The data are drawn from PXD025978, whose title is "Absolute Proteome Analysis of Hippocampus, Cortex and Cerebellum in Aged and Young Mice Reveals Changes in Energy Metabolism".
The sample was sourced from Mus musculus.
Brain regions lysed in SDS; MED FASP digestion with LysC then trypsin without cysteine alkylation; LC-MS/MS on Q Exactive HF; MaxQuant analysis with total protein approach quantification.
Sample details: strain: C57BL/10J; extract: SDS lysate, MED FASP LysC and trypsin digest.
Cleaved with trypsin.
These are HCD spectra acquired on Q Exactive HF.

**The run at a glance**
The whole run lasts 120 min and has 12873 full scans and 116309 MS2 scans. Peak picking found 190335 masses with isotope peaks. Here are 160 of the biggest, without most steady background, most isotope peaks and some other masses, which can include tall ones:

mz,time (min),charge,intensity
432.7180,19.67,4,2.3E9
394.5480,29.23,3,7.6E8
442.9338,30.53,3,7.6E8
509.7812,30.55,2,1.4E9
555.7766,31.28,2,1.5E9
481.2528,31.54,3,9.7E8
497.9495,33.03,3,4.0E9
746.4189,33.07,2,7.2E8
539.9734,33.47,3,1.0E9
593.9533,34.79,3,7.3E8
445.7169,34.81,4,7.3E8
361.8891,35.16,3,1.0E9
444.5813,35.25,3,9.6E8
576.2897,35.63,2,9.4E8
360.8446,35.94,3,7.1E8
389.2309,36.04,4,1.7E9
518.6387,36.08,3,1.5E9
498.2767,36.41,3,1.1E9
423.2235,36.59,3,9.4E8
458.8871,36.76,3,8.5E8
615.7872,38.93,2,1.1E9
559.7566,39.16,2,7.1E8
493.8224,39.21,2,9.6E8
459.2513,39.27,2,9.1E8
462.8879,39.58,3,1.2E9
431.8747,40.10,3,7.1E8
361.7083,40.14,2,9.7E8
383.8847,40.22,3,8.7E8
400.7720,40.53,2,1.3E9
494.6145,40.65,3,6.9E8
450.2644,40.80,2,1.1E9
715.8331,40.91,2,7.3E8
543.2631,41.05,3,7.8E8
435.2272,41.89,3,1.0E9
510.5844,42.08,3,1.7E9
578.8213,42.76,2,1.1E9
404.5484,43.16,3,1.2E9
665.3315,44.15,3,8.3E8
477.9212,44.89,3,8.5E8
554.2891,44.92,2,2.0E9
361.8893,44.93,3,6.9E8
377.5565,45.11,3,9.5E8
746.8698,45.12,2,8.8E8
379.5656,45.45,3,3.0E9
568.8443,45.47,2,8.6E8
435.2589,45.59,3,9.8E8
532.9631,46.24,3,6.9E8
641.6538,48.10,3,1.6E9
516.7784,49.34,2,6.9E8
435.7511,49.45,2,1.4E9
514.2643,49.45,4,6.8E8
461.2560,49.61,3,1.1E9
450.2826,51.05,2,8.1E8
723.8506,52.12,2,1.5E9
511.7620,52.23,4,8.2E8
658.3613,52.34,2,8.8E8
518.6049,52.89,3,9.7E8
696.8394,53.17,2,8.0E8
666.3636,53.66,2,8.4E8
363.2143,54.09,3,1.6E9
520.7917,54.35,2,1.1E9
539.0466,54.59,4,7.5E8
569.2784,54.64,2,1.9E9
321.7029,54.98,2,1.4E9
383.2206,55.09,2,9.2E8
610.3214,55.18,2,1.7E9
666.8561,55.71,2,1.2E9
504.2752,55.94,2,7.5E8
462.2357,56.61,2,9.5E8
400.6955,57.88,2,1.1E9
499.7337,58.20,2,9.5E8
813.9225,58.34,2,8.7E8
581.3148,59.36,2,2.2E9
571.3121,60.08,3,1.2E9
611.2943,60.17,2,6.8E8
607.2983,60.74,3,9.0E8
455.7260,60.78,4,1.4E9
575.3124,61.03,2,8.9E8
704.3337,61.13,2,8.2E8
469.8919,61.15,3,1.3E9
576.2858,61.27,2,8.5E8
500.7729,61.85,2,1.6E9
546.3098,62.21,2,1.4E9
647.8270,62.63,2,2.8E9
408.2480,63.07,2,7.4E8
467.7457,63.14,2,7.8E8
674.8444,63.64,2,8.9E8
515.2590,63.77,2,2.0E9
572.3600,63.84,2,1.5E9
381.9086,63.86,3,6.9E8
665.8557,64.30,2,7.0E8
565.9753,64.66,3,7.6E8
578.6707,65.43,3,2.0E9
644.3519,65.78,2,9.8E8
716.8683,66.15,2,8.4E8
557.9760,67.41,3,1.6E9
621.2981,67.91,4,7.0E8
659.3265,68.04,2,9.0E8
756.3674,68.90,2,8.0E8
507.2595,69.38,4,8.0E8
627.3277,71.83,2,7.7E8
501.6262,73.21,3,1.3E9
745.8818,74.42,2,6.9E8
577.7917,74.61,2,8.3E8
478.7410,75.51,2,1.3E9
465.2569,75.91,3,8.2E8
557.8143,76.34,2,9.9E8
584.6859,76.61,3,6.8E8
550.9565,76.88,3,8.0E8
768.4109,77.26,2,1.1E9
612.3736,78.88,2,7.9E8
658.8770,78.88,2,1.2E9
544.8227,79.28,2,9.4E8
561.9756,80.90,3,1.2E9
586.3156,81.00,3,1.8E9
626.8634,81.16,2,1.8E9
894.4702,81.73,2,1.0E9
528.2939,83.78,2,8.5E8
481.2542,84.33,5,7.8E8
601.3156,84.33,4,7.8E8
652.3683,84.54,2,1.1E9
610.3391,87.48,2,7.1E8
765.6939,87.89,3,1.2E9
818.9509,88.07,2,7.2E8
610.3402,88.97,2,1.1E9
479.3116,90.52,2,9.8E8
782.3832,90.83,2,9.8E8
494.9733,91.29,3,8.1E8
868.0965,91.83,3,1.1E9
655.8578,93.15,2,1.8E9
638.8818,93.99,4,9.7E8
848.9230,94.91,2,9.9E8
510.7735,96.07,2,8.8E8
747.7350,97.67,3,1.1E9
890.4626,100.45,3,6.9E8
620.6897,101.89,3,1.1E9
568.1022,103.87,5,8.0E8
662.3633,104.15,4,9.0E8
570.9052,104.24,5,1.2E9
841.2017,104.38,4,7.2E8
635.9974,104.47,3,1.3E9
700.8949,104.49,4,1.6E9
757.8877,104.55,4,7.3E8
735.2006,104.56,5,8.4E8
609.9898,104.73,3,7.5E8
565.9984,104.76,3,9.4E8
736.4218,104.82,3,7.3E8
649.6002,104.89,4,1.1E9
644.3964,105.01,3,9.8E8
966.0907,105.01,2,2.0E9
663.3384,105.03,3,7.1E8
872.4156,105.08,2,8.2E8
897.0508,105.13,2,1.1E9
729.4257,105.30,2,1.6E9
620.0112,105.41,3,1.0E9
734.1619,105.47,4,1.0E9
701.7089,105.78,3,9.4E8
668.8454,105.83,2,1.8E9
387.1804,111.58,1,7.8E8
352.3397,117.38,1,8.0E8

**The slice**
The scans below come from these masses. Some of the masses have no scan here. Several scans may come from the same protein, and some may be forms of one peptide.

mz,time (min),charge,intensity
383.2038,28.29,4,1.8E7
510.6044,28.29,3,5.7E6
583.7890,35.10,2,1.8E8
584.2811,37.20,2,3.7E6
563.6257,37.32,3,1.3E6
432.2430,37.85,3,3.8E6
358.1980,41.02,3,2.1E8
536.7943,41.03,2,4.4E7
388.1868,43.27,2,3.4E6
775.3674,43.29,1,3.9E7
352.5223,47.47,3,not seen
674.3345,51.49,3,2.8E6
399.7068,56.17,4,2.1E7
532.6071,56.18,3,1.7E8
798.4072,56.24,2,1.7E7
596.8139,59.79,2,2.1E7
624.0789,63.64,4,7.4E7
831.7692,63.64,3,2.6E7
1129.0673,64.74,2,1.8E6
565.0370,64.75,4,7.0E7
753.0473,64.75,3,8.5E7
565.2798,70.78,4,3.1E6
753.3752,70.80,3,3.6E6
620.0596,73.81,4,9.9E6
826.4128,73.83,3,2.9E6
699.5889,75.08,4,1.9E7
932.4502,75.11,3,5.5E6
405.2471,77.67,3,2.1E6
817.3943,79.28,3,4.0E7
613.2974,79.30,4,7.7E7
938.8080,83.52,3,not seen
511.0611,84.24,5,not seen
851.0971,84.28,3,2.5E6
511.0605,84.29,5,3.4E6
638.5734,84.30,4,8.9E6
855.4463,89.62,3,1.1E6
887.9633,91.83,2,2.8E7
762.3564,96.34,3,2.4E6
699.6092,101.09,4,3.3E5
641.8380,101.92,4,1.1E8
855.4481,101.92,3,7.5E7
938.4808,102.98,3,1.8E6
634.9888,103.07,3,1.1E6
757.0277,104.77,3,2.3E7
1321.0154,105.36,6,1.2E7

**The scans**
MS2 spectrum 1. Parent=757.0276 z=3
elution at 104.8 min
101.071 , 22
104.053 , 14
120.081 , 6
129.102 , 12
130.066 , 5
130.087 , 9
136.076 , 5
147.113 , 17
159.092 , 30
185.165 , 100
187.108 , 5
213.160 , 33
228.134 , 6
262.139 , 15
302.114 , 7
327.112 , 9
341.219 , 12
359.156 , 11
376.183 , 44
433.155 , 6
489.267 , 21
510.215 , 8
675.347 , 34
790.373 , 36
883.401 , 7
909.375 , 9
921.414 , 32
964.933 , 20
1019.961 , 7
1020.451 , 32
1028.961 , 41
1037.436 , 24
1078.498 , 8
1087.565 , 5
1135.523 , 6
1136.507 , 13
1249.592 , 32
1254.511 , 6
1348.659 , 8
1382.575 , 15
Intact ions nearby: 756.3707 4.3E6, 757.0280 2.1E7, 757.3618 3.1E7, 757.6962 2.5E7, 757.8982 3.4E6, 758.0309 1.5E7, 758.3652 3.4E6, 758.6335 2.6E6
Leading candidate: LVQYLRECEDVMDWINDK (0.99)
Labelled peaks:
147.113 → y1
262.139 → y2
376.183 → y3
489.267 → y4
675.347 → y5
790.373 → y6
921.414 → y7
883.401 → y14^2
964.933 → y15^2
1028.961 → y16^2
1078.498 → y17^2
213.160 → b2
341.219 → b3
1249.592 → b10
1348.659 → b11
129.102 → y1-18
130.087 → y1-17
359.156 → y3-17
1019.961 → y16-18^2
1020.451 → y16-17^2
185.165 → a2
228.134 → int VQ
302.114 → int DW
433.155 → int MDW
101.071 → immonium Q
104.053 → immonium M
136.076 → immonium Y
159.092 → immonium W

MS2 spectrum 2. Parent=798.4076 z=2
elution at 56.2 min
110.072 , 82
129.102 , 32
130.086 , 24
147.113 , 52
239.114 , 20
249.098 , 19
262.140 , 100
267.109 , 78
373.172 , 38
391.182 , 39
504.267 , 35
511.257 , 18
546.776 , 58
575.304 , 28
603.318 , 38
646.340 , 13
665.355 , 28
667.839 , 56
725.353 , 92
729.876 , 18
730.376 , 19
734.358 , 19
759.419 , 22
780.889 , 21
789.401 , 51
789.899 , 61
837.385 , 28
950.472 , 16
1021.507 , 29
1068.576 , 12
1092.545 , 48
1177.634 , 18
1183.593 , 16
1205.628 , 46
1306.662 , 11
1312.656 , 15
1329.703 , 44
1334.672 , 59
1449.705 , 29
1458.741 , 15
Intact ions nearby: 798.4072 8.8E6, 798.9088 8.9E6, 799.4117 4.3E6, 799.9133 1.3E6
Leading candidate: HEGLERDLAALEDK (0.99)
Labelled peaks:
147.113 → y1
262.140 → y2
391.182 → y3
504.267 → y4
575.304 → y5
646.340 → y6
759.419 → y7
1329.703 → y12
665.355 → y12^2
1458.741 → y13
729.876 → y13^2
267.109 → b2
837.385 → b7
950.472 → b8
1021.507 → b9
511.257 → b9^2
1092.545 → b10
546.776 → b10^2
1205.628 → b11
603.318 → b11^2
1334.672 → b12
667.839 → b12^2
1449.705 → b13
725.353 → b13^2
129.102 → y1-18
130.086 → y1-17
373.172 → y3-18
249.098 → b2-18
239.114 → a2
1177.634 → a11
789.401 → precursor-18^2
789.899 → precursor-17^2
110.072 → immonium H
730.376 → y13^2 13C

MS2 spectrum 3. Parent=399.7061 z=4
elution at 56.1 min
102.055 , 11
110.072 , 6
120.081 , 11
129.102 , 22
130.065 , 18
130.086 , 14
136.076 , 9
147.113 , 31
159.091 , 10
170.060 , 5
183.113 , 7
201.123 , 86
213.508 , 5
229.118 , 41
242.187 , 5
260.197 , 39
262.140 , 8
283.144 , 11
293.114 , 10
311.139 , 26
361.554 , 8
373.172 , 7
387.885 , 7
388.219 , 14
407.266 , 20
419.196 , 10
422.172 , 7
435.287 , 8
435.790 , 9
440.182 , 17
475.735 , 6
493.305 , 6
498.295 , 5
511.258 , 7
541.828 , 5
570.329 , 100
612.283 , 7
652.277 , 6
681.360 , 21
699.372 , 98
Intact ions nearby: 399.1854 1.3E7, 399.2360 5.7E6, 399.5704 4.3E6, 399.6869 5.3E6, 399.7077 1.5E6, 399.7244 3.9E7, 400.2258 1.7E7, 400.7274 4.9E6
Same neutral mass as scan 2, at another charge and at about the same time. Recurring here: scan 2's b9^2, y1 and y2.
Leading candidate: HEGLERDLAALEDK (0.90)
Labelled peaks:
147.113 → y1
262.140 → y2
419.196 → b7^2
475.735 → b8^2
511.258 → b9^2
129.102 → y1-18
130.086 → y1-17
373.172 → y3-18
102.055 → immonium E
110.072 → immonium H

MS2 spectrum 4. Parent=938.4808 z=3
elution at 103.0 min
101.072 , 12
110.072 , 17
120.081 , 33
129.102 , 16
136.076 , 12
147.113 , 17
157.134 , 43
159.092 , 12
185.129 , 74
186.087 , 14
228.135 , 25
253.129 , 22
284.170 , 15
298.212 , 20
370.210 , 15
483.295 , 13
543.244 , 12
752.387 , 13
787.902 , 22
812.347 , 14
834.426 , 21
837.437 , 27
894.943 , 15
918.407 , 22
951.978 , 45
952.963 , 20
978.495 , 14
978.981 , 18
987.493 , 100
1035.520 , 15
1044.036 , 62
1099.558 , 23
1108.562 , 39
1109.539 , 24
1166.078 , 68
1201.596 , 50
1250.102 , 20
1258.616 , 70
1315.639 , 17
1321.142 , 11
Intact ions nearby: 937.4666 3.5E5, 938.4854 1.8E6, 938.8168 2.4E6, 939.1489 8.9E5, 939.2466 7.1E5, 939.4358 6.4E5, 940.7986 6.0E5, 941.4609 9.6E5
Leading candidate: ALINADELANDVAGAEALLDRHQEHK (0.99)
Labelled peaks:
147.113 → y1
284.170 → y2
834.426 → y6
752.387 → y13^2
787.902 → y14^2
837.437 → y15^2
894.943 → y16^2
951.978 → y17^2
987.493 → y18^2
1044.036 → y19^2
1108.562 → y20^2
1166.078 → y21^2
1201.596 → y22^2
1258.616 → y23^2
185.129 → b2
298.212 → b3
483.295 → b5
129.102 → y1-18
978.495 → y18-18^2
978.981 → y18-17^2
1035.520 → y19-17^2
1099.558 → y20-18^2
1250.102 → y23-17^2
157.134 → a2
186.087 → int NA
228.135 → int IN
101.072 → immonium Q
110.072 → immonium H

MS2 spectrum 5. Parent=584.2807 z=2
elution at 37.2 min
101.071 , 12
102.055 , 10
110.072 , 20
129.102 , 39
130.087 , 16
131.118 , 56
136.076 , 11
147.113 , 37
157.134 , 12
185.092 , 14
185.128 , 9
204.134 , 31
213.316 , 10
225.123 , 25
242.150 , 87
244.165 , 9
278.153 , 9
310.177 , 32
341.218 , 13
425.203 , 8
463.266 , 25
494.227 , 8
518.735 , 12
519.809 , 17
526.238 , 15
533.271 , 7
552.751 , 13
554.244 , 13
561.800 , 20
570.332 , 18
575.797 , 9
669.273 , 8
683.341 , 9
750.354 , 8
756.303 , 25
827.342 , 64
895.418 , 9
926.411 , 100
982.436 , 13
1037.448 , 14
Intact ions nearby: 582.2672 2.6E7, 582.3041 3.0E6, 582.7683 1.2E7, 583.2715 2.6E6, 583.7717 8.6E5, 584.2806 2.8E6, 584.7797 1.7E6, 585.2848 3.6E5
Leading candidate: LQVASDEN[Deamidated]YK (0.99)
Labelled peaks:
147.113 → y1
310.177 → y2
425.203 → y3
554.244 → y4
669.273 → y5
756.303 → y6
827.342 → y7
926.411 → y8
242.150 → b2
341.218 → b3
129.102 → y1-18
130.087 → y1-17
1037.448 → y9-17
518.735 → y9-18^2
225.123 → b2-17
101.071 → immonium Q
102.055 → immonium E
136.076 → immonium Y

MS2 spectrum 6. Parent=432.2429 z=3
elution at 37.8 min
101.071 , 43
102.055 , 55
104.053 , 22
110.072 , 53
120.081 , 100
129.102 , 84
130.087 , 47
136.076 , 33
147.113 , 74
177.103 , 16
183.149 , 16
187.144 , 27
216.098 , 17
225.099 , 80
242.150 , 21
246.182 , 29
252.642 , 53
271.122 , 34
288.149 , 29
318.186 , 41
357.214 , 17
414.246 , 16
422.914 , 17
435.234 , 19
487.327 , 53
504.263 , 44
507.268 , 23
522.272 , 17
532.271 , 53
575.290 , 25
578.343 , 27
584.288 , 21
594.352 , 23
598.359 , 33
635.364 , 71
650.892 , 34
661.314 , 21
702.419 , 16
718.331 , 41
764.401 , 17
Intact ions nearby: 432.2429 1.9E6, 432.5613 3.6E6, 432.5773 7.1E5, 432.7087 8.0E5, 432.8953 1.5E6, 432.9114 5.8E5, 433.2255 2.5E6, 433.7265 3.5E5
Leading candidate: SHPLSASQIQVK (0.99)
Labelled peaks:
147.113 → y1
246.182 → y2
487.327 → y4
702.419 → y6
225.099 → b2
435.234 → b4
522.272 → b5
129.102 → y1-18
130.087 → y1-17
357.214 → y3-17
598.359 → y5-17
504.263 → b5-18
575.290 → b6-18
288.149 → b6-18^2
101.071 → immonium Q
110.072 → immonium H

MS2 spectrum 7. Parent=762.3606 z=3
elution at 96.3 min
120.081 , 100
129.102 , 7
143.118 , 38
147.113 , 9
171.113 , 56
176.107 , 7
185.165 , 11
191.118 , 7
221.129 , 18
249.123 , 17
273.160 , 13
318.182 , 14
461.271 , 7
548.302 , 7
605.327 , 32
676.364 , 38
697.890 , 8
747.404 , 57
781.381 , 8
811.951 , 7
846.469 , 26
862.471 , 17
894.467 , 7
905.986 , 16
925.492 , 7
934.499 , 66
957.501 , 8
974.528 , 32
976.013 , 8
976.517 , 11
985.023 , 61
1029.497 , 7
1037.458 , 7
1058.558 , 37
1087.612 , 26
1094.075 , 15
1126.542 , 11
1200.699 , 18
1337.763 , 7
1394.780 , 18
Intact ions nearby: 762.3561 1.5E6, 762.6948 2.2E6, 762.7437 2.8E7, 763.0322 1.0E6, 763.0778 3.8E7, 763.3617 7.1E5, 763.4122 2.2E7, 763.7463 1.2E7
Leading candidate: LVQYLRECEDVM[Oxidation]DWINDK (0.60) or other (0.40)
Labelled peaks:
147.113 → y1
129.102 → y1-18
185.165 → a2
Probable second peptide in the scan: VAFTGSTEVGHLIQVAAGSSNLK (3+), giving b2 171.113, b3 318.182, y4 461.271, y5 548.302, y6 605.327, y7 676.364, y8 747.404, y9 846.469, y10 974.528, y11 1087.612, y12 1200.699, y14 1394.780

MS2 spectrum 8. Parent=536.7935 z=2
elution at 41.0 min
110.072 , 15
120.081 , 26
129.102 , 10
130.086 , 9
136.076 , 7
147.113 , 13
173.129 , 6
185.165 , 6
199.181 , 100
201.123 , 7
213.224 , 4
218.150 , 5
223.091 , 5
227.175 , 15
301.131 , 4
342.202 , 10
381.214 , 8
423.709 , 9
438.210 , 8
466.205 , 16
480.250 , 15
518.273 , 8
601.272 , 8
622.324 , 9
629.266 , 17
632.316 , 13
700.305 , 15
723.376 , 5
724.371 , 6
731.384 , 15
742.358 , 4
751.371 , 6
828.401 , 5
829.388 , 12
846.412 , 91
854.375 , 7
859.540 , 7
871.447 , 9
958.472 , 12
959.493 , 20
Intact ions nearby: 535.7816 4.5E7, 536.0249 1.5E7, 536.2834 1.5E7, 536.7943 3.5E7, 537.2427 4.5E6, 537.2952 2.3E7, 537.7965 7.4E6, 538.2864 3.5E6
Leading candidate: LIDVNHYAK (0.99)
Labelled peaks:
147.113 → y1
218.150 → y2
381.214 → y3
518.273 → y4
632.316 → y5
731.384 → y6
846.412 → y7
423.709 → y7^2
959.493 → y8
480.250 → y8^2
227.175 → b2
342.202 → b3
129.102 → y1-18
130.086 → y1-17
201.123 → y2-17
828.401 → y7-18
829.388 → y7-17
199.181 → a2
301.131 → int HY
466.205 → int DVNH
110.072 → immonium H
136.076 → immonium Y

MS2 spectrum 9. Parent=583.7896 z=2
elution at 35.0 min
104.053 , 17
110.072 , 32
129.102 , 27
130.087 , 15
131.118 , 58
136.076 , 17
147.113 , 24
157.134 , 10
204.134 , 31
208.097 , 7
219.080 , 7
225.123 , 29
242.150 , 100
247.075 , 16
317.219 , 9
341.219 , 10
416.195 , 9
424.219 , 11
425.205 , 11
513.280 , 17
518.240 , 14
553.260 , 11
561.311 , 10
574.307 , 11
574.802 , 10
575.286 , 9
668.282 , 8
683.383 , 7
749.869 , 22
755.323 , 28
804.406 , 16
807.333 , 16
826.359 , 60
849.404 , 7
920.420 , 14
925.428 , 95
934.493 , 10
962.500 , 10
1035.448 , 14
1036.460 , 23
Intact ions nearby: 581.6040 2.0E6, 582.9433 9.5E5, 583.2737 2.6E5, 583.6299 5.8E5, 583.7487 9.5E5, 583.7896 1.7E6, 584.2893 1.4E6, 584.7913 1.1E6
Relative to scan 5, the neutral mass is about 0.98 Da lighter. Shared peaks include that scan's b2, b3 and y1. Shifted by that mass: scan 5's y3 to 424.219, y4 to 553.260, y5 to 668.282, y6 to 755.323, y7 to 826.359.
Leading candidate: LQVASDENYK (0.99)
Labelled peaks:
147.113 → y1
424.219 → y3
553.260 → y4
668.282 → y5
755.323 → y6
826.359 → y7
925.428 → y8
242.150 → b2
341.219 → b3
129.102 → y1-18
130.087 → y1-17
1036.460 → y9-17
518.240 → y9-18^2
225.123 → b2-17
136.076 → immonium Y

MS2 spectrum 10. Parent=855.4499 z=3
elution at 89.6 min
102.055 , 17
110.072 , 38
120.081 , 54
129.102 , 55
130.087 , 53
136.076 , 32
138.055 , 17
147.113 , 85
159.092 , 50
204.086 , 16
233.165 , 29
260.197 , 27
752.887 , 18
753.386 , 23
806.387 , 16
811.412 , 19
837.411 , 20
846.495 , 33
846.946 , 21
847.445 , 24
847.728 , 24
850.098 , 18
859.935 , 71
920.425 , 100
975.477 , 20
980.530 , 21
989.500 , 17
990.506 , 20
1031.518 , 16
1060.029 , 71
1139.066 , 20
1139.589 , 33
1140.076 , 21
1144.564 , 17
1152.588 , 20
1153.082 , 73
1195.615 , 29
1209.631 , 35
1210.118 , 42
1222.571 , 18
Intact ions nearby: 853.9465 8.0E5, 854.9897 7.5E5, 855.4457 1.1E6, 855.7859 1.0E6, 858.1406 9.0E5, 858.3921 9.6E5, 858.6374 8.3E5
Leading candidate: LFGAAEVQRFNRDVDETIGWIK (0.90)
Labelled peaks:
147.113 → y1
260.197 → y2
1152.588 → y20^2
752.887 → b13^2
859.935 → b15^2
1031.518 → b18^2
1060.029 → b19^2
1153.082 → b20^2
1209.631 → b21^2
129.102 → y1-18
130.087 → y1-17
1144.564 → b20-17^2
233.165 → a2
102.055 → immonium E
120.081 → immonium F
159.092 → immonium W
753.386 → b13^2 13C

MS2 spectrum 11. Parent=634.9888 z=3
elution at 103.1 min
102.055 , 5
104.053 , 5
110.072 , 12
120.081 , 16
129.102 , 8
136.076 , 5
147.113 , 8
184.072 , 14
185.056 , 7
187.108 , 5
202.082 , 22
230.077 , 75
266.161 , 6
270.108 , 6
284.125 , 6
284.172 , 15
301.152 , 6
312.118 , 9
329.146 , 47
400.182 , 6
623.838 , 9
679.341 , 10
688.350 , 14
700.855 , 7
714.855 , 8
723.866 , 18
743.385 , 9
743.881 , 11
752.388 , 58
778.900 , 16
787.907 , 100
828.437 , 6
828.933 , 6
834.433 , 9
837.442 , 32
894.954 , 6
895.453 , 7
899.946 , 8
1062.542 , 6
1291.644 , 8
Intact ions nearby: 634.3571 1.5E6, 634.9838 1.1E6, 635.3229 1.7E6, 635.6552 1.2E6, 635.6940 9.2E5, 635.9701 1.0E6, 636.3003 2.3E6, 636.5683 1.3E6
Relative to scan 4, the neutral mass is about 910.48 Da lighter. The peaks in common include that scan's y1, y2, y6, y13^2, y14^2, y15^2 and y16^2.
Leading candidate: NDVAGAEALLDRHQEHK (0.99)
Labelled peaks:
147.113 → y1
284.172 → y2
834.433 → y6
1062.542 → y8
623.838 → y10^2
752.388 → y13^2
787.907 → y14^2
837.442 → y15^2
894.954 → y16^2
230.077 → b2
329.146 → b3
400.182 → b4
129.102 → y1-18
266.161 → y2-18
743.385 → y13-18^2
743.881 → y13-17^2
778.900 → y14-18^2
828.437 → y15-18^2
828.933 → y15-17^2
312.118 → b3-17
202.082 → a2
301.152 → a3
102.055 → immonium E
110.072 → immonium H
895.453 → y16^2 13C

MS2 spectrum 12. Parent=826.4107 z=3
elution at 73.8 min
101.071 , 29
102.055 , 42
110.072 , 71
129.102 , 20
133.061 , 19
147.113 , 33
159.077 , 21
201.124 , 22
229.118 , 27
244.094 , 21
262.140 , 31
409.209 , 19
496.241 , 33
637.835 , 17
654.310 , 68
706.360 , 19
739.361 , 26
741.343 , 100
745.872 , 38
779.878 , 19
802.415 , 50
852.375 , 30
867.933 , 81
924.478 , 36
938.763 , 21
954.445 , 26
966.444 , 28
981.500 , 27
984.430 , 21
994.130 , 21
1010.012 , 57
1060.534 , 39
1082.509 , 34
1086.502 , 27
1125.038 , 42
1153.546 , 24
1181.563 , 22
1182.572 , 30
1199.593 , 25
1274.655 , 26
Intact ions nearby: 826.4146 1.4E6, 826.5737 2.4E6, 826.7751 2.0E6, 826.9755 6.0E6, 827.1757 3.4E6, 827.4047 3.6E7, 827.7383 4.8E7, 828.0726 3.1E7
Leading candidate: LDETGNLMISEGHFASETIRTR (0.90)
Labelled peaks:
1274.655 → y11
637.835 → y11^2
745.872 → y13^2
802.415 → y14^2
867.933 → y15^2
924.478 → y16^2
981.500 → y17^2
1010.012 → y18^2
1060.534 → y19^2
1182.572 → y21^2
229.118 → b2
201.124 → a2
159.077 → int TG
102.055 → immonium E
110.072 → immonium H
Probable second peptide in the scan: LSELDDRADALQAGASQFESSAAK (3+), giving y1 147.113, y7 739.361, y11 1082.509, b10 1086.502, y12 1153.546, b11 1199.593

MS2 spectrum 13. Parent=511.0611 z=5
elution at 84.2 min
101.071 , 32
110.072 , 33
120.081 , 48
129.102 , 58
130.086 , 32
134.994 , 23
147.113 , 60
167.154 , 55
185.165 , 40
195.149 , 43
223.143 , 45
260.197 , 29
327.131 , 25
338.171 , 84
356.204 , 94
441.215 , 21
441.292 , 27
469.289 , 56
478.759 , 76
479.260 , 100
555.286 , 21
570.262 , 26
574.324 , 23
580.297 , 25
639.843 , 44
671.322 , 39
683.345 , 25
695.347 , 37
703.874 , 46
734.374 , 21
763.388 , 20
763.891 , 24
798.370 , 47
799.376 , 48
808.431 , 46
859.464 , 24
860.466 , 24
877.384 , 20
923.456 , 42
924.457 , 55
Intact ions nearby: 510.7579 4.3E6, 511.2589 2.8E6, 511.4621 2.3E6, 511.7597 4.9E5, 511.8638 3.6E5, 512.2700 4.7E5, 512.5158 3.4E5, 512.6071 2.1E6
Leading candidate: RAQLADSFHLQQFFRDSDELK (0.90)
Labelled peaks:
147.113 → y1
260.197 → y2
763.388 → y12^2
671.322 → y16^3
356.204 → b3
469.289 → b4
683.345 → b17^3
129.102 → y1-18
130.086 → y1-17
441.292 → a4
101.071 → immonium Q
110.072 → immonium H
120.081 → immonium F
763.891 → y12^2 13C

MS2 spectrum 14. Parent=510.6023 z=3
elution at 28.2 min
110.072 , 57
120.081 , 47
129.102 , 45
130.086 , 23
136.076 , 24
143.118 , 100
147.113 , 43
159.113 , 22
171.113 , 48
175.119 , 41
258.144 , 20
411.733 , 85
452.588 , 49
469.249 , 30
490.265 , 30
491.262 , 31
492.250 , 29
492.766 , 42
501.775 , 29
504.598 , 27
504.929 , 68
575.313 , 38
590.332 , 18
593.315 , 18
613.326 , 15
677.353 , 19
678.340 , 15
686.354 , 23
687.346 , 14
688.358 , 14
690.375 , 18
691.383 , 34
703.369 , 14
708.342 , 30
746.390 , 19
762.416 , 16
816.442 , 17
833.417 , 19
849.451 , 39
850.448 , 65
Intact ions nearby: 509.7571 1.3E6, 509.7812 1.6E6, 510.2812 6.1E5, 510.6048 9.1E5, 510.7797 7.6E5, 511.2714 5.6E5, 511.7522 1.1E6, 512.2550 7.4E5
Leading candidate: HARLDDSYRLQR (0.90)
Labelled peaks:
175.119 → y1
411.733 → y6^2
469.249 → y7^2
593.315 → b5
708.342 → b6
678.340 → b11^2
688.358 → y11-17^2
504.598 → precursor-18^3
504.929 → precursor-17^3
110.072 → immonium H
136.076 → immonium Y

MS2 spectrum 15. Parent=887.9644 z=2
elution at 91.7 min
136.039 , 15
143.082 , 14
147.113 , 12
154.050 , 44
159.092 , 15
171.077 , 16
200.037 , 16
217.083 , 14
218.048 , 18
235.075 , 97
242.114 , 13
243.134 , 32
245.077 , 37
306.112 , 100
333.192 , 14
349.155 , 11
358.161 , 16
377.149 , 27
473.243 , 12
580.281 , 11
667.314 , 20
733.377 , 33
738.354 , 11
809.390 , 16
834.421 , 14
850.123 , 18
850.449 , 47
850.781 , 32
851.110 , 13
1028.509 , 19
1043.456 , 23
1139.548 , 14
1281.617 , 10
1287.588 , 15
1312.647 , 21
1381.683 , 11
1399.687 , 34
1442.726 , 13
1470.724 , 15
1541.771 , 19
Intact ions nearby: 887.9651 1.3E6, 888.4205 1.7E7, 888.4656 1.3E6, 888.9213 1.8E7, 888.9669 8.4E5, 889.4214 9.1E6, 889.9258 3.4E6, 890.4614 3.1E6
Leading candidate: EEVAARMNEVISLWK (0.60) or other (0.40)
Labelled peaks:
147.113 → y1
333.192 → y2
358.161 → b3
1442.726 → b13
159.092 → immonium W
Probable second peptide in the scan: SM[Oxidation]AASGNLGHTPFLDEL (2+), giving b2 235.075, b3 306.112, b4 377.149, y6 733.377, y7 834.421, y9 1028.509, b11 1043.456, y12 1312.647, y13 1399.687, y14 1470.724

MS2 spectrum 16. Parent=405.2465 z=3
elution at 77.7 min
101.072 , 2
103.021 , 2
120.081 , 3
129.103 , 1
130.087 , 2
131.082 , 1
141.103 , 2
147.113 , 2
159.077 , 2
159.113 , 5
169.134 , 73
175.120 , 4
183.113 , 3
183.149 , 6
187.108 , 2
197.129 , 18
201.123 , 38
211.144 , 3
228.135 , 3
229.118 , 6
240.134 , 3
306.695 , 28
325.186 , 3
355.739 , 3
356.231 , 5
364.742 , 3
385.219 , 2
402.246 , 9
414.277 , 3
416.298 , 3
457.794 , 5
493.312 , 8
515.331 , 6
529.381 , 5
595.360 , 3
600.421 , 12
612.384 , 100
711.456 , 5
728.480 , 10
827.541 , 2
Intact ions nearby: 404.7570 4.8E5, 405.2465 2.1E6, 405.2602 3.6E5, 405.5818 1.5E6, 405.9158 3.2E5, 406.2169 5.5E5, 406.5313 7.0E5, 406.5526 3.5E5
Leading candidate: DLASVQALLRK (0.99)
Labelled peaks:
147.113 → y1
416.298 → y3
529.381 → y4
600.421 → y5
728.480 → y6
364.742 → y6^2
827.541 → y7
414.277 → y7^2
457.794 → y8^2
493.312 → y9^2
229.118 → b2
129.103 → y1-18
130.087 → y1-17
711.456 → y6-17
356.231 → y6-17^2
201.123 → a2
101.072 → immonium Q

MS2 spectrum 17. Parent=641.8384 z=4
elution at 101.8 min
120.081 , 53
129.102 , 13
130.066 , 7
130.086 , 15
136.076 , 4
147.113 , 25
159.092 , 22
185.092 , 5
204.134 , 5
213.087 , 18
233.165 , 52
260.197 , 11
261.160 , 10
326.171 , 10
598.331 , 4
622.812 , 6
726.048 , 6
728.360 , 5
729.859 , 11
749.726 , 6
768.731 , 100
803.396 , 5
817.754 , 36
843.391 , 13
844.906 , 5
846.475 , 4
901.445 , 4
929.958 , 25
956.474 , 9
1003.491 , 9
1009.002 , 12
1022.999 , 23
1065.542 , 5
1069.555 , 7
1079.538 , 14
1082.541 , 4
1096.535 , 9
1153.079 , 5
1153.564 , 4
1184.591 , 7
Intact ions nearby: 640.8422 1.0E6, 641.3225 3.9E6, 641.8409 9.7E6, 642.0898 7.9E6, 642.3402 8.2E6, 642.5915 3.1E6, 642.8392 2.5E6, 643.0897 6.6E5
The same neutral mass as scan 10, in a different charge state, but 12 min later. Shared peaks include scan 10's b20^2, y1 and y2.
Leading candidate: LFGAAEVQRFNRDVDETIGWIK (0.90)
Labelled peaks:
147.113 → y1
260.197 → y2
846.475 → y7
726.048 → y18^3
749.726 → y19^3
768.731 → y20^3
817.754 → y21^3
261.160 → b2
1153.079 → b20^2
129.102 → y1-18
130.086 → y1-17
233.165 → a2
120.081 → immonium F
159.092 → immonium W

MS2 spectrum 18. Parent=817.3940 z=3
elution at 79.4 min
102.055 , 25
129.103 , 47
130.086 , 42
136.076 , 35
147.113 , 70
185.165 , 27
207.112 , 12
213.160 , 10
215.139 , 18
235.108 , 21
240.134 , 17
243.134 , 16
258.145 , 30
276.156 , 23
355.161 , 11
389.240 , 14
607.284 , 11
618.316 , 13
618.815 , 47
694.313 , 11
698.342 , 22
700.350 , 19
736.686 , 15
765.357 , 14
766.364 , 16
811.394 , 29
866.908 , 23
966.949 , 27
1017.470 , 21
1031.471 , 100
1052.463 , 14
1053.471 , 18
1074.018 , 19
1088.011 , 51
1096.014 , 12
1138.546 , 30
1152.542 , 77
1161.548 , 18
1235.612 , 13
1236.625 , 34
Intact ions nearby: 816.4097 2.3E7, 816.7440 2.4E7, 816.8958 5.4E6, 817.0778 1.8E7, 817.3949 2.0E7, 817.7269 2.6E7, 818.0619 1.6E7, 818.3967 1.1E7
Leading candidate: LEDSYRFQFFQRDAEELEK (0.90)
Labelled peaks:
147.113 → y1
276.156 → y2
389.240 → y3
698.342 → y16^3
736.686 → y17^3
243.134 → b2
866.908 → b13^2
966.949 → b15^2
1031.471 → b16^2
1088.011 → b17^2
1152.542 → b18^2
129.103 → y1-18
130.086 → y1-17
258.145 → y2-18
700.350 → y6-18
1096.014 → y17-17^2
215.139 → a2
811.394 → precursor-18^3
102.055 → immonium E
136.076 → immonium Y

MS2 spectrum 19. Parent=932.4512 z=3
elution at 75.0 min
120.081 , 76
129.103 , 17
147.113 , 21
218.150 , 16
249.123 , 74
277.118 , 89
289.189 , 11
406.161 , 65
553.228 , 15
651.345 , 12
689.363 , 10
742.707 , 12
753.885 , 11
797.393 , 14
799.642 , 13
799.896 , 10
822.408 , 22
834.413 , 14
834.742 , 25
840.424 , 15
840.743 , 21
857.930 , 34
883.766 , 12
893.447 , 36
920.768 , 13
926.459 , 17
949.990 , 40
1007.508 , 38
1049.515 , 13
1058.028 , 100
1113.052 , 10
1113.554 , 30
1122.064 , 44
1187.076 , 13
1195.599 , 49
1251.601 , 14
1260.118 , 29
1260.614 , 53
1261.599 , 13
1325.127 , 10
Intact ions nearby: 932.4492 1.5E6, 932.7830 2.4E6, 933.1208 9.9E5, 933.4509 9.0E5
Leading candidate: FEEFQTDLAAHEERVNEVSQFAAK (0.99)
Labelled peaks:
147.113 → y1
218.150 → y2
289.189 → y3
651.345 → y6
689.363 → y12^2
753.885 → y13^2
822.408 → y14^2
857.930 → y15^2
893.447 → y16^2
949.990 → y17^2
1007.508 → y18^2
1058.028 → y19^2
1122.064 → y20^2
1195.599 → y21^2
797.393 → y21^3
1260.118 → y22^2
277.118 → b2
406.161 → b3
553.228 → b4
1325.127 → b23^2
129.103 → y1-18
1049.515 → y19-17^2
1113.052 → y20-18^2
1113.554 → y20-17^2
1187.076 → y21-17^2
1251.601 → y22-17^2
249.123 → a2
926.459 → precursor-18^3
120.081 → immonium F
1260.614 → y22^2 13C

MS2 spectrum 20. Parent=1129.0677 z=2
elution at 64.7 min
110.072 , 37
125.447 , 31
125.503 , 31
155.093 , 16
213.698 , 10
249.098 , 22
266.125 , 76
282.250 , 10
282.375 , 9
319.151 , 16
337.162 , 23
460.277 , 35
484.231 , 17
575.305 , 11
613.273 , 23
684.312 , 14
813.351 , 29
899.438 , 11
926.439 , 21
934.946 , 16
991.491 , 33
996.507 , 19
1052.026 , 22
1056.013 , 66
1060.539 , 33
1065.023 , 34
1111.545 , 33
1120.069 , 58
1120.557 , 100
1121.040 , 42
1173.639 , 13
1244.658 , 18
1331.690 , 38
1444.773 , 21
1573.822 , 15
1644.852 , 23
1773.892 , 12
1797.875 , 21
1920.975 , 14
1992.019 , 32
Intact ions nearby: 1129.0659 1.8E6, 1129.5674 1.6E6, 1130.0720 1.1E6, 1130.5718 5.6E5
Leading candidate: HQAFEAELSANQSRIDALEK (0.99)
Labelled peaks:
460.277 → y4
575.305 → y5
1244.658 → y11
1331.690 → y12
1444.773 → y13
1573.822 → y14
1644.852 → y15
1773.892 → y16
1920.975 → y17
1992.019 → y18
996.507 → y18^2
1060.539 → y19^2
266.125 → b2
337.162 → b3
484.231 → b4
613.273 → b5
684.312 → b6
813.351 → b7
926.439 → b8
1797.875 → b16
899.438 → b16^2
934.946 → b17^2
991.491 → b18^2
1056.013 → b19^2
1052.026 → y19-17^2
249.098 → b2-17
319.151 → b3-18
1120.069 → precursor-18^2
1120.557 → precursor-17^2
110.072 → immonium H

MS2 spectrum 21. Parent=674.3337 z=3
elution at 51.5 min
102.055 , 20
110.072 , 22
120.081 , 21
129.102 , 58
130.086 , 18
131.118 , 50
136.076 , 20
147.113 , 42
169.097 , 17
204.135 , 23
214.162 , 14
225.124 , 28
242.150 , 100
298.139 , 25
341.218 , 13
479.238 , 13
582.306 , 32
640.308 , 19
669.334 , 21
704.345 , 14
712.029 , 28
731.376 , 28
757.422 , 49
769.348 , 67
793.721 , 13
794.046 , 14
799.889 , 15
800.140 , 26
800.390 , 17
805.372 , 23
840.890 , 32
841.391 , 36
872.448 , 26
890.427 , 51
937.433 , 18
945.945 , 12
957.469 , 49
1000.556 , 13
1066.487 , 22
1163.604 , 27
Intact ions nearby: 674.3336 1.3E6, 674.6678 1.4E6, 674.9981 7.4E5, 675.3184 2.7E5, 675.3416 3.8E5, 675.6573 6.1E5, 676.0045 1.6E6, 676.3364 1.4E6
Against scan 5, the neutral mass is about 853.43 Da heavier. Recurring here: that scan's b2, b3 and y1. Moved by the same mass: that scan's y2 to 1163.604 (y10 here).
Leading candidate: LQVASDEN[Deamidated]YKDPTNLQGK (0.95)
Labelled peaks:
147.113 → y1
204.135 → y2
757.422 → y7
872.448 → y8
1163.604 → y10
582.306 → y10^2
704.345 → y12^2
805.372 → y14^2
840.890 → y15^2
890.427 → y16^2
242.150 → b2
341.218 → b3
129.102 → y1-18
130.086 → y1-17
945.945 → y17-17^2
225.124 → b2-17
102.055 → immonium E
136.076 → immonium Y
841.391 → y15^2 13C

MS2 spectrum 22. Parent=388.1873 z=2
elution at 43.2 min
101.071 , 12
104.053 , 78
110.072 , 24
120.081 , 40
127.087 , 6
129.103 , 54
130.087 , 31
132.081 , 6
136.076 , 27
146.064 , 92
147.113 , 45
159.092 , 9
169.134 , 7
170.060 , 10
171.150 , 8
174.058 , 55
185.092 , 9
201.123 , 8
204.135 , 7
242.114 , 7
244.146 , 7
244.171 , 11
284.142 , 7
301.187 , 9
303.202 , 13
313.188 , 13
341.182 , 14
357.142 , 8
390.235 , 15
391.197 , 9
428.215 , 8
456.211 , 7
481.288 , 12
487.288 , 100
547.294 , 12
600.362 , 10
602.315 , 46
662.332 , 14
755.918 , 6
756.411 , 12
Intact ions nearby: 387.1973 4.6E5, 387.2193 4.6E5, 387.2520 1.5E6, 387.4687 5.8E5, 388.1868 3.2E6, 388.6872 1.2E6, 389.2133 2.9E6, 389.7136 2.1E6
Leading candidate: [Acetyl]-MDPSGVK (0.99)
Labelled peaks:
147.113 → y1
303.202 → y3
390.235 → y4
487.288 → y5
244.146 → y5^2
602.315 → y6
174.058 → b1
129.103 → y1-18
130.087 → y1-17
146.064 → a1
185.092 → int PS
242.114 → int PSG
341.182 → int PSGV
357.142 → int DPSG
104.053 → immonium M

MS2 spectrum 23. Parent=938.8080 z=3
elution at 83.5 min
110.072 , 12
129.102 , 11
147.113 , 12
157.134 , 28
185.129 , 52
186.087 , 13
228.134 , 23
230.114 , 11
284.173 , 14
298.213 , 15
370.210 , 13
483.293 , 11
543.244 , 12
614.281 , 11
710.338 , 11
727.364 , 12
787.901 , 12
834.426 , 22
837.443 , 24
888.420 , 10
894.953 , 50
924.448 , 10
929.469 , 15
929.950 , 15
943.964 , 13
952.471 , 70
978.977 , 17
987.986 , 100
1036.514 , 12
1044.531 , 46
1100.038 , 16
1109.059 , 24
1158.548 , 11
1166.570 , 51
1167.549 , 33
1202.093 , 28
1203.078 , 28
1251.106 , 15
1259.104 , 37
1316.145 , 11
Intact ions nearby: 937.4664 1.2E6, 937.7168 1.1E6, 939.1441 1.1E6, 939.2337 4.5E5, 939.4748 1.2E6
Relative to scan 4, the neutral mass is about 0.98 Da heavier. Shared peaks include that scan's b3, b5, y1, y2, y6, y14^2, y15^2 and y16^2. Moved by the same mass, divided by the ion's charge: that scan's y17^2 to 952.471, y18^2 to 987.986, y19^2 to 1044.531, y20^2 to 1109.059, y21^2 to 1166.570.
Leading candidate: ALINADELAN[Deamidated]DVAGAEALLDRHQEHK (0.99)
Labelled peaks:
147.113 → y1
284.173 → y2
834.426 → y6
787.901 → y14^2
837.443 → y15^2
894.953 → y16^2
952.471 → y17^2
987.986 → y18^2
1044.531 → y19^2
1109.059 → y20^2
1166.570 → y21^2
1202.093 → y22^2
1259.104 → y23^2
185.129 → b2
298.213 → b3
483.293 → b5
727.364 → b7
129.102 → y1-18
943.964 → y17-17^2
978.977 → y18-18^2
1100.038 → y20-18^2
710.338 → b7-17
157.134 → a2
186.087 → int NA
228.134 → int IN
110.072 → immonium H

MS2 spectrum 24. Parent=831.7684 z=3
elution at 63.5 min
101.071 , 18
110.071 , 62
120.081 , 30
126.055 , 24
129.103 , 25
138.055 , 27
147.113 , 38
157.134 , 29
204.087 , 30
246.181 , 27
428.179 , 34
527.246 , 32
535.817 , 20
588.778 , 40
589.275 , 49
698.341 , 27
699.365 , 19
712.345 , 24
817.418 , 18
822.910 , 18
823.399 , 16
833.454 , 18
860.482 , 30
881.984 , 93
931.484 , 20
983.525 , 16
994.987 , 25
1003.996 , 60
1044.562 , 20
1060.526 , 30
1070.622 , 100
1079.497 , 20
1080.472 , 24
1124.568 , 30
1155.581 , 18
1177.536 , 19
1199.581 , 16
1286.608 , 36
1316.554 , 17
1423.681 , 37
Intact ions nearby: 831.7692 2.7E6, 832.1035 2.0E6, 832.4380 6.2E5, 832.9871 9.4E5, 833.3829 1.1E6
Compared with scan 6, the neutral mass is about 1198.58 Da heavier. Recurring here: scan 6's y1 and y2. Shifted by that mass: that scan's b2 to 1423.681 (b13 here).
Leading candidate: ALCAEADRLQQSHPLSASQIQVK (0.90)
Labelled peaks:
147.113 → y1
246.181 → y2
860.482 → y8
1070.622 → y10
535.817 → y10^2
1199.581 → b11
1286.608 → b12
1423.681 → b13
712.345 → b13^2
817.418 → b15^2
1003.996 → b19^2
1060.526 → b20^2
1124.568 → b21^2
129.103 → y1-18
994.987 → b19-18^2
157.134 → a2
101.071 → immonium Q
110.071 → immonium H

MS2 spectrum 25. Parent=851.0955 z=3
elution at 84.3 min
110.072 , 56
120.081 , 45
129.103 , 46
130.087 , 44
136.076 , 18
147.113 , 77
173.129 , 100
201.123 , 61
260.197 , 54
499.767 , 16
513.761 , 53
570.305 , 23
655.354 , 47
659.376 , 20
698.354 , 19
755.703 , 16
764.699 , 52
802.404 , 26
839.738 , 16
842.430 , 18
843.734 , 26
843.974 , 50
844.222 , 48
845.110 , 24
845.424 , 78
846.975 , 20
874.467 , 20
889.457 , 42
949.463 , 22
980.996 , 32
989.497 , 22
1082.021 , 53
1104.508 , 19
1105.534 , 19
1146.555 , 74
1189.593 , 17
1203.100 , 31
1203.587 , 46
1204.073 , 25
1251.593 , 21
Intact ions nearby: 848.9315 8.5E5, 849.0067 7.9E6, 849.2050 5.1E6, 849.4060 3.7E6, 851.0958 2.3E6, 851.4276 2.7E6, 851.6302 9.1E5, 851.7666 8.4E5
Leading candidate: RAQLADSFHLQQFFRDSDELK (0.99)
Labelled peaks:
147.113 → y1
260.197 → y2
655.354 → b6
889.457 → b8
513.761 → b9^2
570.305 → b10^2
698.354 → b12^2
845.424 → b14^2
980.996 → b16^2
1082.021 → b18^2
1146.555 → b19^2
1203.100 → b20^2
129.103 → y1-18
130.087 → y1-17
1189.593 → y20-17^2
110.072 → immonium H
120.081 → immonium F

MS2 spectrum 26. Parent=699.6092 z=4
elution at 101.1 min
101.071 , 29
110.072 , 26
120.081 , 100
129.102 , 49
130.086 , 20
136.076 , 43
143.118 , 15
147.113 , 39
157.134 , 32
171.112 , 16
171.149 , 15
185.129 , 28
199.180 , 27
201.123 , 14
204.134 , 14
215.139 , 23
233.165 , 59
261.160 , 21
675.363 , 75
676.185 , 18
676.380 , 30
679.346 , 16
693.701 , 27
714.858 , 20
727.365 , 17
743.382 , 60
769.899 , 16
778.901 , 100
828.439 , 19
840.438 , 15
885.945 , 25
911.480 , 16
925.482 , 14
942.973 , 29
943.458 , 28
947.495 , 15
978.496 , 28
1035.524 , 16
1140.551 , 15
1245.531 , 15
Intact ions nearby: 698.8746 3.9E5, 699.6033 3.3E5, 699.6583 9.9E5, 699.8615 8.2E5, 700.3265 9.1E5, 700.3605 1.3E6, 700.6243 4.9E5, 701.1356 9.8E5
Leading candidate: ALINADELANDVAGAEALLD[Dehydrated]RHQEHK (0.25) or ALINADELANDVAGAEALLDRHQE[Dehydrated]HK (0.05) or ALINADELANDVAGAE[Dehydrated]ALLDRHQEHK (0.05) or other (0.65)
The doubt is over which residue is modified.
Labelled peaks (best match):
147.113 → y1
679.346 → y11^2
714.858 → y12^2
743.382 → y13^2
778.901 → y14^2
828.439 → y15^2
885.945 → y16^2
942.973 → y17^2
978.496 → y18^2
185.129 → b2
727.365 → b7
840.438 → b8
911.480 → b9
1140.551 → b11
129.102 → y1-18
130.086 → y1-17
769.899 → y14-18^2
157.134 → a2
143.118 → int VA-28
171.112 → int VA
101.071 → immonium Q
110.072 → immonium H

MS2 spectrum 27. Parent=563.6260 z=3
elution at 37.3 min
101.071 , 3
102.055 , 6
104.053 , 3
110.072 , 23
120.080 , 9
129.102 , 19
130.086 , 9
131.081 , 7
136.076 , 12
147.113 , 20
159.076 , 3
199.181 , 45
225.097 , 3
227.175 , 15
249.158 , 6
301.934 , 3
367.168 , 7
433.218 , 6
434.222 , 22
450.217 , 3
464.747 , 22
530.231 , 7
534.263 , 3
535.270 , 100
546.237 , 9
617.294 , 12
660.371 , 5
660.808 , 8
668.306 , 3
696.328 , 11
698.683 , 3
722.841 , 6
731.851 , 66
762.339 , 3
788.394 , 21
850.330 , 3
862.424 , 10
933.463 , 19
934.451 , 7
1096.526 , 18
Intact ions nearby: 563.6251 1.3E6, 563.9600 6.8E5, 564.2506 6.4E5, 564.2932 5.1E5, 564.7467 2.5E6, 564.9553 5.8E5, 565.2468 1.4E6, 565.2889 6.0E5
Leading candidate: LLAASHYASDEVREK (0.99)
Labelled peaks:
147.113 → y1
660.371 → y5
862.424 → y7
933.463 → y8
1096.526 → y9
617.294 → y10^2
660.808 → y11^2
696.328 → y12^2
731.851 → y13^2
788.394 → y14^2
227.175 → b2
129.102 → y1-18
130.086 → y1-17
722.841 → y13-18^2
199.181 → a2
131.081 → int AS-28
159.076 → int AS
225.097 → int SH
102.055 → immonium E
110.072 → immonium H
136.076 → immonium Y

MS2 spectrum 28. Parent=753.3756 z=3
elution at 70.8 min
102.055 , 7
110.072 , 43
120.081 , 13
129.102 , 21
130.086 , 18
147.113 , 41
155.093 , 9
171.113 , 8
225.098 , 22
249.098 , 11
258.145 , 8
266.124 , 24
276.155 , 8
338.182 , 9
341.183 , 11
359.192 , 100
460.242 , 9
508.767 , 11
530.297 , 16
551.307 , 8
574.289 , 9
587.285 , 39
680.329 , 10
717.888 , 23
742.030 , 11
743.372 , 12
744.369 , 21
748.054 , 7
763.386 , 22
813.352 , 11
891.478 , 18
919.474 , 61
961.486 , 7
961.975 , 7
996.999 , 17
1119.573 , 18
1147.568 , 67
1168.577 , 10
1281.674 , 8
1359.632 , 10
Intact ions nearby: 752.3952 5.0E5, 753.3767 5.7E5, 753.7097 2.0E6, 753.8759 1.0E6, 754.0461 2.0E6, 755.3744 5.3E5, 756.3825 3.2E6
Against scan 20, the neutral mass is about 0.98 Da heavier. The peaks in common include that scan's b2 and b7. Moved by the same mass, divided by the ion's charge: scan 20's y18^2 to 996.999.
Leading candidate: HQAFEAELSAN[Deamidated]QSRIDALEK (0.80) or other (0.20)
Labelled peaks:
147.113 → y1
276.155 → y2
530.297 → y9^2
961.486 → y17^2
996.999 → y18^2
266.124 → b2
813.352 → b7
129.102 → y1-18
130.086 → y1-17
258.145 → y2-18
249.098 → b2-17
102.055 → immonium E
110.072 → immonium H
120.081 → immonium F

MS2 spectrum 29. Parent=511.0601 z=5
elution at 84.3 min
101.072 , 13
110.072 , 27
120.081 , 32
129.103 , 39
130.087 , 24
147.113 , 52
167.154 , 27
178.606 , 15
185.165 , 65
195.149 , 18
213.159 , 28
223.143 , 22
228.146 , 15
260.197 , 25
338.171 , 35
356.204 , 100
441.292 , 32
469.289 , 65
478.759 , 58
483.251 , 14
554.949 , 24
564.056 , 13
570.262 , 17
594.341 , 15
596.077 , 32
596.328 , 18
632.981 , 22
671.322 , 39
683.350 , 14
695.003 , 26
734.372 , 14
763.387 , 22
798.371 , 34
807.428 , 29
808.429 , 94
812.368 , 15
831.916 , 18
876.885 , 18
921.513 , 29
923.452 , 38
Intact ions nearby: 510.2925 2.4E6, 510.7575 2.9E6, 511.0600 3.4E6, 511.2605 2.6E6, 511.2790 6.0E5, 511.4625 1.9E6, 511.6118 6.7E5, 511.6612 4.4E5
The same precursor as scan 13 and at about the same time. Shared peaks include scan 13's b3, b4, y1, y2, y12^2 and y16^3.
Leading candidate: RAQLADSFHLQQFFRDSDELK (0.99)
Labelled peaks:
147.113 → y1
260.197 → y2
763.387 → y12^2
831.916 → y13^2
554.949 → y13^3
632.981 → y15^3
671.322 → y16^3
695.003 → y17^3
228.146 → b2
356.204 → b3
178.606 → b3^2
469.289 → b4
129.103 → y1-18
130.087 → y1-17
441.292 → a4
101.072 → immonium Q
110.072 → immonium H
120.081 → immonium F

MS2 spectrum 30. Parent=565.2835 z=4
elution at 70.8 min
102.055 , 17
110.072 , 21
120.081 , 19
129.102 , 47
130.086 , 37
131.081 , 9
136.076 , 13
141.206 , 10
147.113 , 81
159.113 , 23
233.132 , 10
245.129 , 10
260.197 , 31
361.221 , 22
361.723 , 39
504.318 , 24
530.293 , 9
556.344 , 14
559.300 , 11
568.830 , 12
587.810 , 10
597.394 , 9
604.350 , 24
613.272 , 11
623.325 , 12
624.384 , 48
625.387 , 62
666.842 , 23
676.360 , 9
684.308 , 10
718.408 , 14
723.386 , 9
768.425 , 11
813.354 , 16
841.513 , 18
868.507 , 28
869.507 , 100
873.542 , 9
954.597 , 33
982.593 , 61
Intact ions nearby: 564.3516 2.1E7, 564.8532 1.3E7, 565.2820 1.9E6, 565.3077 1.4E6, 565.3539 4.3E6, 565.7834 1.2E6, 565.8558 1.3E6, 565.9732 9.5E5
Against scan 20, the neutral mass is about 0.98 Da heavier. The peaks in common include that scan's b5, b6 and b7.
Leading candidate: HQAFEAELSAN[Deamidated]QSRIDALEK (0.85) or other (0.15)
Labelled peaks:
147.113 → y1
530.293 → y9^2
587.810 → y10^2
623.325 → y11^2
666.842 → y12^2
723.386 → y13^2
613.272 → b5
684.308 → b6
813.354 → b7
129.102 → y1-18
130.086 → y1-17
102.055 → immonium E
110.072 → immonium H
120.081 → immonium F

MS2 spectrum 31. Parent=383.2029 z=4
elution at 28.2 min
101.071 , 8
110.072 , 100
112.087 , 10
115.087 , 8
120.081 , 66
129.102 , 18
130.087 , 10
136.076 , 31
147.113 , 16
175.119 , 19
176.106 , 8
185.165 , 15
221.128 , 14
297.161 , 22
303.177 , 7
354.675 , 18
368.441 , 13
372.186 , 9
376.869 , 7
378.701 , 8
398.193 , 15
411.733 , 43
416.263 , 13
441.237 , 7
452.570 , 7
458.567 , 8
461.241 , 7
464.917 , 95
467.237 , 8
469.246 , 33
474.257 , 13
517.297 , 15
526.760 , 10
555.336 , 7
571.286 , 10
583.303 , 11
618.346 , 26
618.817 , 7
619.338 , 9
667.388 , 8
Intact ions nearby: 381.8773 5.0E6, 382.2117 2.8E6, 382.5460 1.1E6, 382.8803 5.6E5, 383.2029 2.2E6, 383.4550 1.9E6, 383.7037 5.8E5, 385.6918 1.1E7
The same neutral mass as scan 14, at another charge and at about the same time. Shared peaks include scan 14's y1, y6^2 and y7^2.
Leading candidate: HARLDDSYRLQR (0.99)
Labelled peaks:
175.119 → y1
303.177 → y2
416.263 → y3
411.733 → y6^2
469.246 → y7^2
526.760 → y8^2
583.303 → y9^2
441.237 → y10^3
464.917 → y11^3
297.161 → b5^2
354.675 → b6^2
398.193 → b7^2
372.186 → b9^3
452.570 → b11^3
555.336 → y4-17
378.701 → precursor-18^4
101.071 → immonium Q
110.072 → immonium H
112.087 → immonium R-17
136.076 → immonium Y

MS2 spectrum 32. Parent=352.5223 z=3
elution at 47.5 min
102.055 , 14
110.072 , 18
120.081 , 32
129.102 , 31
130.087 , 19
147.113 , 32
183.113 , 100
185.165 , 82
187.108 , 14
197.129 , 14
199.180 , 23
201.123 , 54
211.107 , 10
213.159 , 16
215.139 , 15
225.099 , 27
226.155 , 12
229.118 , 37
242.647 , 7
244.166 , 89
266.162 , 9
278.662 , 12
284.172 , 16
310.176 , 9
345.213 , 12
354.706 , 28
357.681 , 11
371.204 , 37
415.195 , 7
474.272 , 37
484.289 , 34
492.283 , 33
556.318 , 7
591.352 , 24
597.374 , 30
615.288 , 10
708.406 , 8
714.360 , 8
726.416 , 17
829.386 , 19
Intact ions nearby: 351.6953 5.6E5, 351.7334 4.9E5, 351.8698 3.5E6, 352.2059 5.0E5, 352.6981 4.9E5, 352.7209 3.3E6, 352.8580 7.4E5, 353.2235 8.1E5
Leading candidate: LIDVN[Ammonia-loss]HYAK (0.45) or other (0.55)
Labelled peaks:
147.113 → y1
615.288 → y5
714.360 → y6
357.681 → y6^2
829.386 → y7
415.195 → y7^2
129.102 → y1-18
130.087 → y1-17
201.123 → y2-17
199.180 → a2
110.072 → immonium H

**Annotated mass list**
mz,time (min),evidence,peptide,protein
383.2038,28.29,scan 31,HARLDDSYRLQR,Sptan1
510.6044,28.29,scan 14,HARLDDSYRLQR,Sptan1
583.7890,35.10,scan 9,LQVASDENYK,Sptan1
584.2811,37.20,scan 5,LQVASDEN[Deamidated]YK,Sptan1
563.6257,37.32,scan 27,LLAASHYASDEVREK,Sptan1
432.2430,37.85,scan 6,SHPLSASQIQVK,Sptan1
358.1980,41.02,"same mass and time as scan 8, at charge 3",LIDVNHYAK,Sptan1
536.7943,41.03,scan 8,LIDVNHYAK,Sptan1
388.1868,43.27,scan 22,[Acetyl]-MDPSGVK,Sptan1
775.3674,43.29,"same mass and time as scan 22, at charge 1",[Acetyl]-MDPSGVK,Sptan1
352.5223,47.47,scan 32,LIDVN[Ammonia-loss]HYAK (only a guess),"Sptan1, if the peptide is right"
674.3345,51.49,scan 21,LQVASDEN[Deamidated]YKDPTNLQGK,Sptan1
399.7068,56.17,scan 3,HEGLERDLAALEDK,Sptan1
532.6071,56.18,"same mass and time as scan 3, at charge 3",HEGLERDLAALEDK,Sptan1
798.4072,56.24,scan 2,HEGLERDLAALEDK,Sptan1
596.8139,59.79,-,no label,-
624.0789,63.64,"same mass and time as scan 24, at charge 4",ALCAEADRLQQSHPLSASQIQVK,Sptan1
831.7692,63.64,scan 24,ALCAEADRLQQSHPLSASQIQVK,Sptan1
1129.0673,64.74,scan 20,HQAFEAELSANQSRIDALEK,Sptan1
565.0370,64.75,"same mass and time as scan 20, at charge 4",HQAFEAELSANQSRIDALEK,Sptan1
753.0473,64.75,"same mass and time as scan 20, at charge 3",HQAFEAELSANQSRIDALEK,Sptan1
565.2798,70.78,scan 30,HQAFEAELSAN[Deamidated]QSRIDALEK,Sptan1
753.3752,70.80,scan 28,HQAFEAELSAN[Deamidated]QSRIDALEK (uncertain),"Sptan1, if the peptide is right"
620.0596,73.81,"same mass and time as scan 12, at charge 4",LDETGNLMISEGHFASETIRTR,Sptan1
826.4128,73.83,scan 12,LDETGNLMISEGHFASETIRTR,Sptan1
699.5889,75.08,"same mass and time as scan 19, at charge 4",FEEFQTDLAAHEERVNEVSQFAAK,Sptan1
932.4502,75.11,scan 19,FEEFQTDLAAHEERVNEVSQFAAK,Sptan1
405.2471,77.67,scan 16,DLASVQALLRK,Sptan1
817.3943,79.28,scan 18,LEDSYRFQFFQRDAEELEK,Sptan1
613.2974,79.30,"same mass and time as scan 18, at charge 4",LEDSYRFQFFQRDAEELEK,Sptan1
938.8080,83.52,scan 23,ALINADELAN[Deamidated]DVAGAEALLDRHQEHK,Sptan1
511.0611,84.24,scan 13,RAQLADSFHLQQFFRDSDELK,Sptan1
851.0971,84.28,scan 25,RAQLADSFHLQQFFRDSDELK,Sptan1
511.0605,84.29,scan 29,RAQLADSFHLQQFFRDSDELK,Sptan1
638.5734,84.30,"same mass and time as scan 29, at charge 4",RAQLADSFHLQQFFRDSDELK,Sptan1
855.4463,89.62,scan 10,LFGAAEVQRFNRDVDETIGWIK,Sptan1
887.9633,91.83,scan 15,EEVAARMNEVISLWK (uncertain),"Sptan1, if the peptide is right"
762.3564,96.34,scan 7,LVQYLRECEDVM[Oxidation]DWINDK (uncertain),"Sptan1, if the peptide is right"
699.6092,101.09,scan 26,ALINADELANDVAGAEALLD[Dehydrated]RHQEHK (only a guess),"Sptan1, if the peptide is right"
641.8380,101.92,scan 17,LFGAAEVQRFNRDVDETIGWIK,Sptan1
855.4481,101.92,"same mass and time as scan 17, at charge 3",LFGAAEVQRFNRDVDETIGWIK,Sptan1
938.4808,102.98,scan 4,ALINADELANDVAGAEALLDRHQEHK,Sptan1
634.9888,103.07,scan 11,NDVAGAEALLDRHQEHK,Sptan1
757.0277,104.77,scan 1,LVQYLRECEDVMDWINDK,Sptan1
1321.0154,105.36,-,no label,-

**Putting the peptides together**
- Scans 1, 2, 3, 4, 5, 6, 8, 9, 10, 11, 12, 13, 14, 16, 17, 18, 19, 20, 21, 22, 23, 24, 25, 27, 29, 30 and 31: 19 peptides of Spectrin alpha chain, non-erythrocytic 1 (Sptan1, P16546). These scans cover residues 1-7, 40-58, 64-81, 102-123, 151-168, 191-214, 251-272, 286-310, 313-335, 354-365, 382-407, 427-441, 566-586, 614-633 and 638-646 of its 2472 residues. Scans 7, 15, 26, 28 and 32 may belong here too.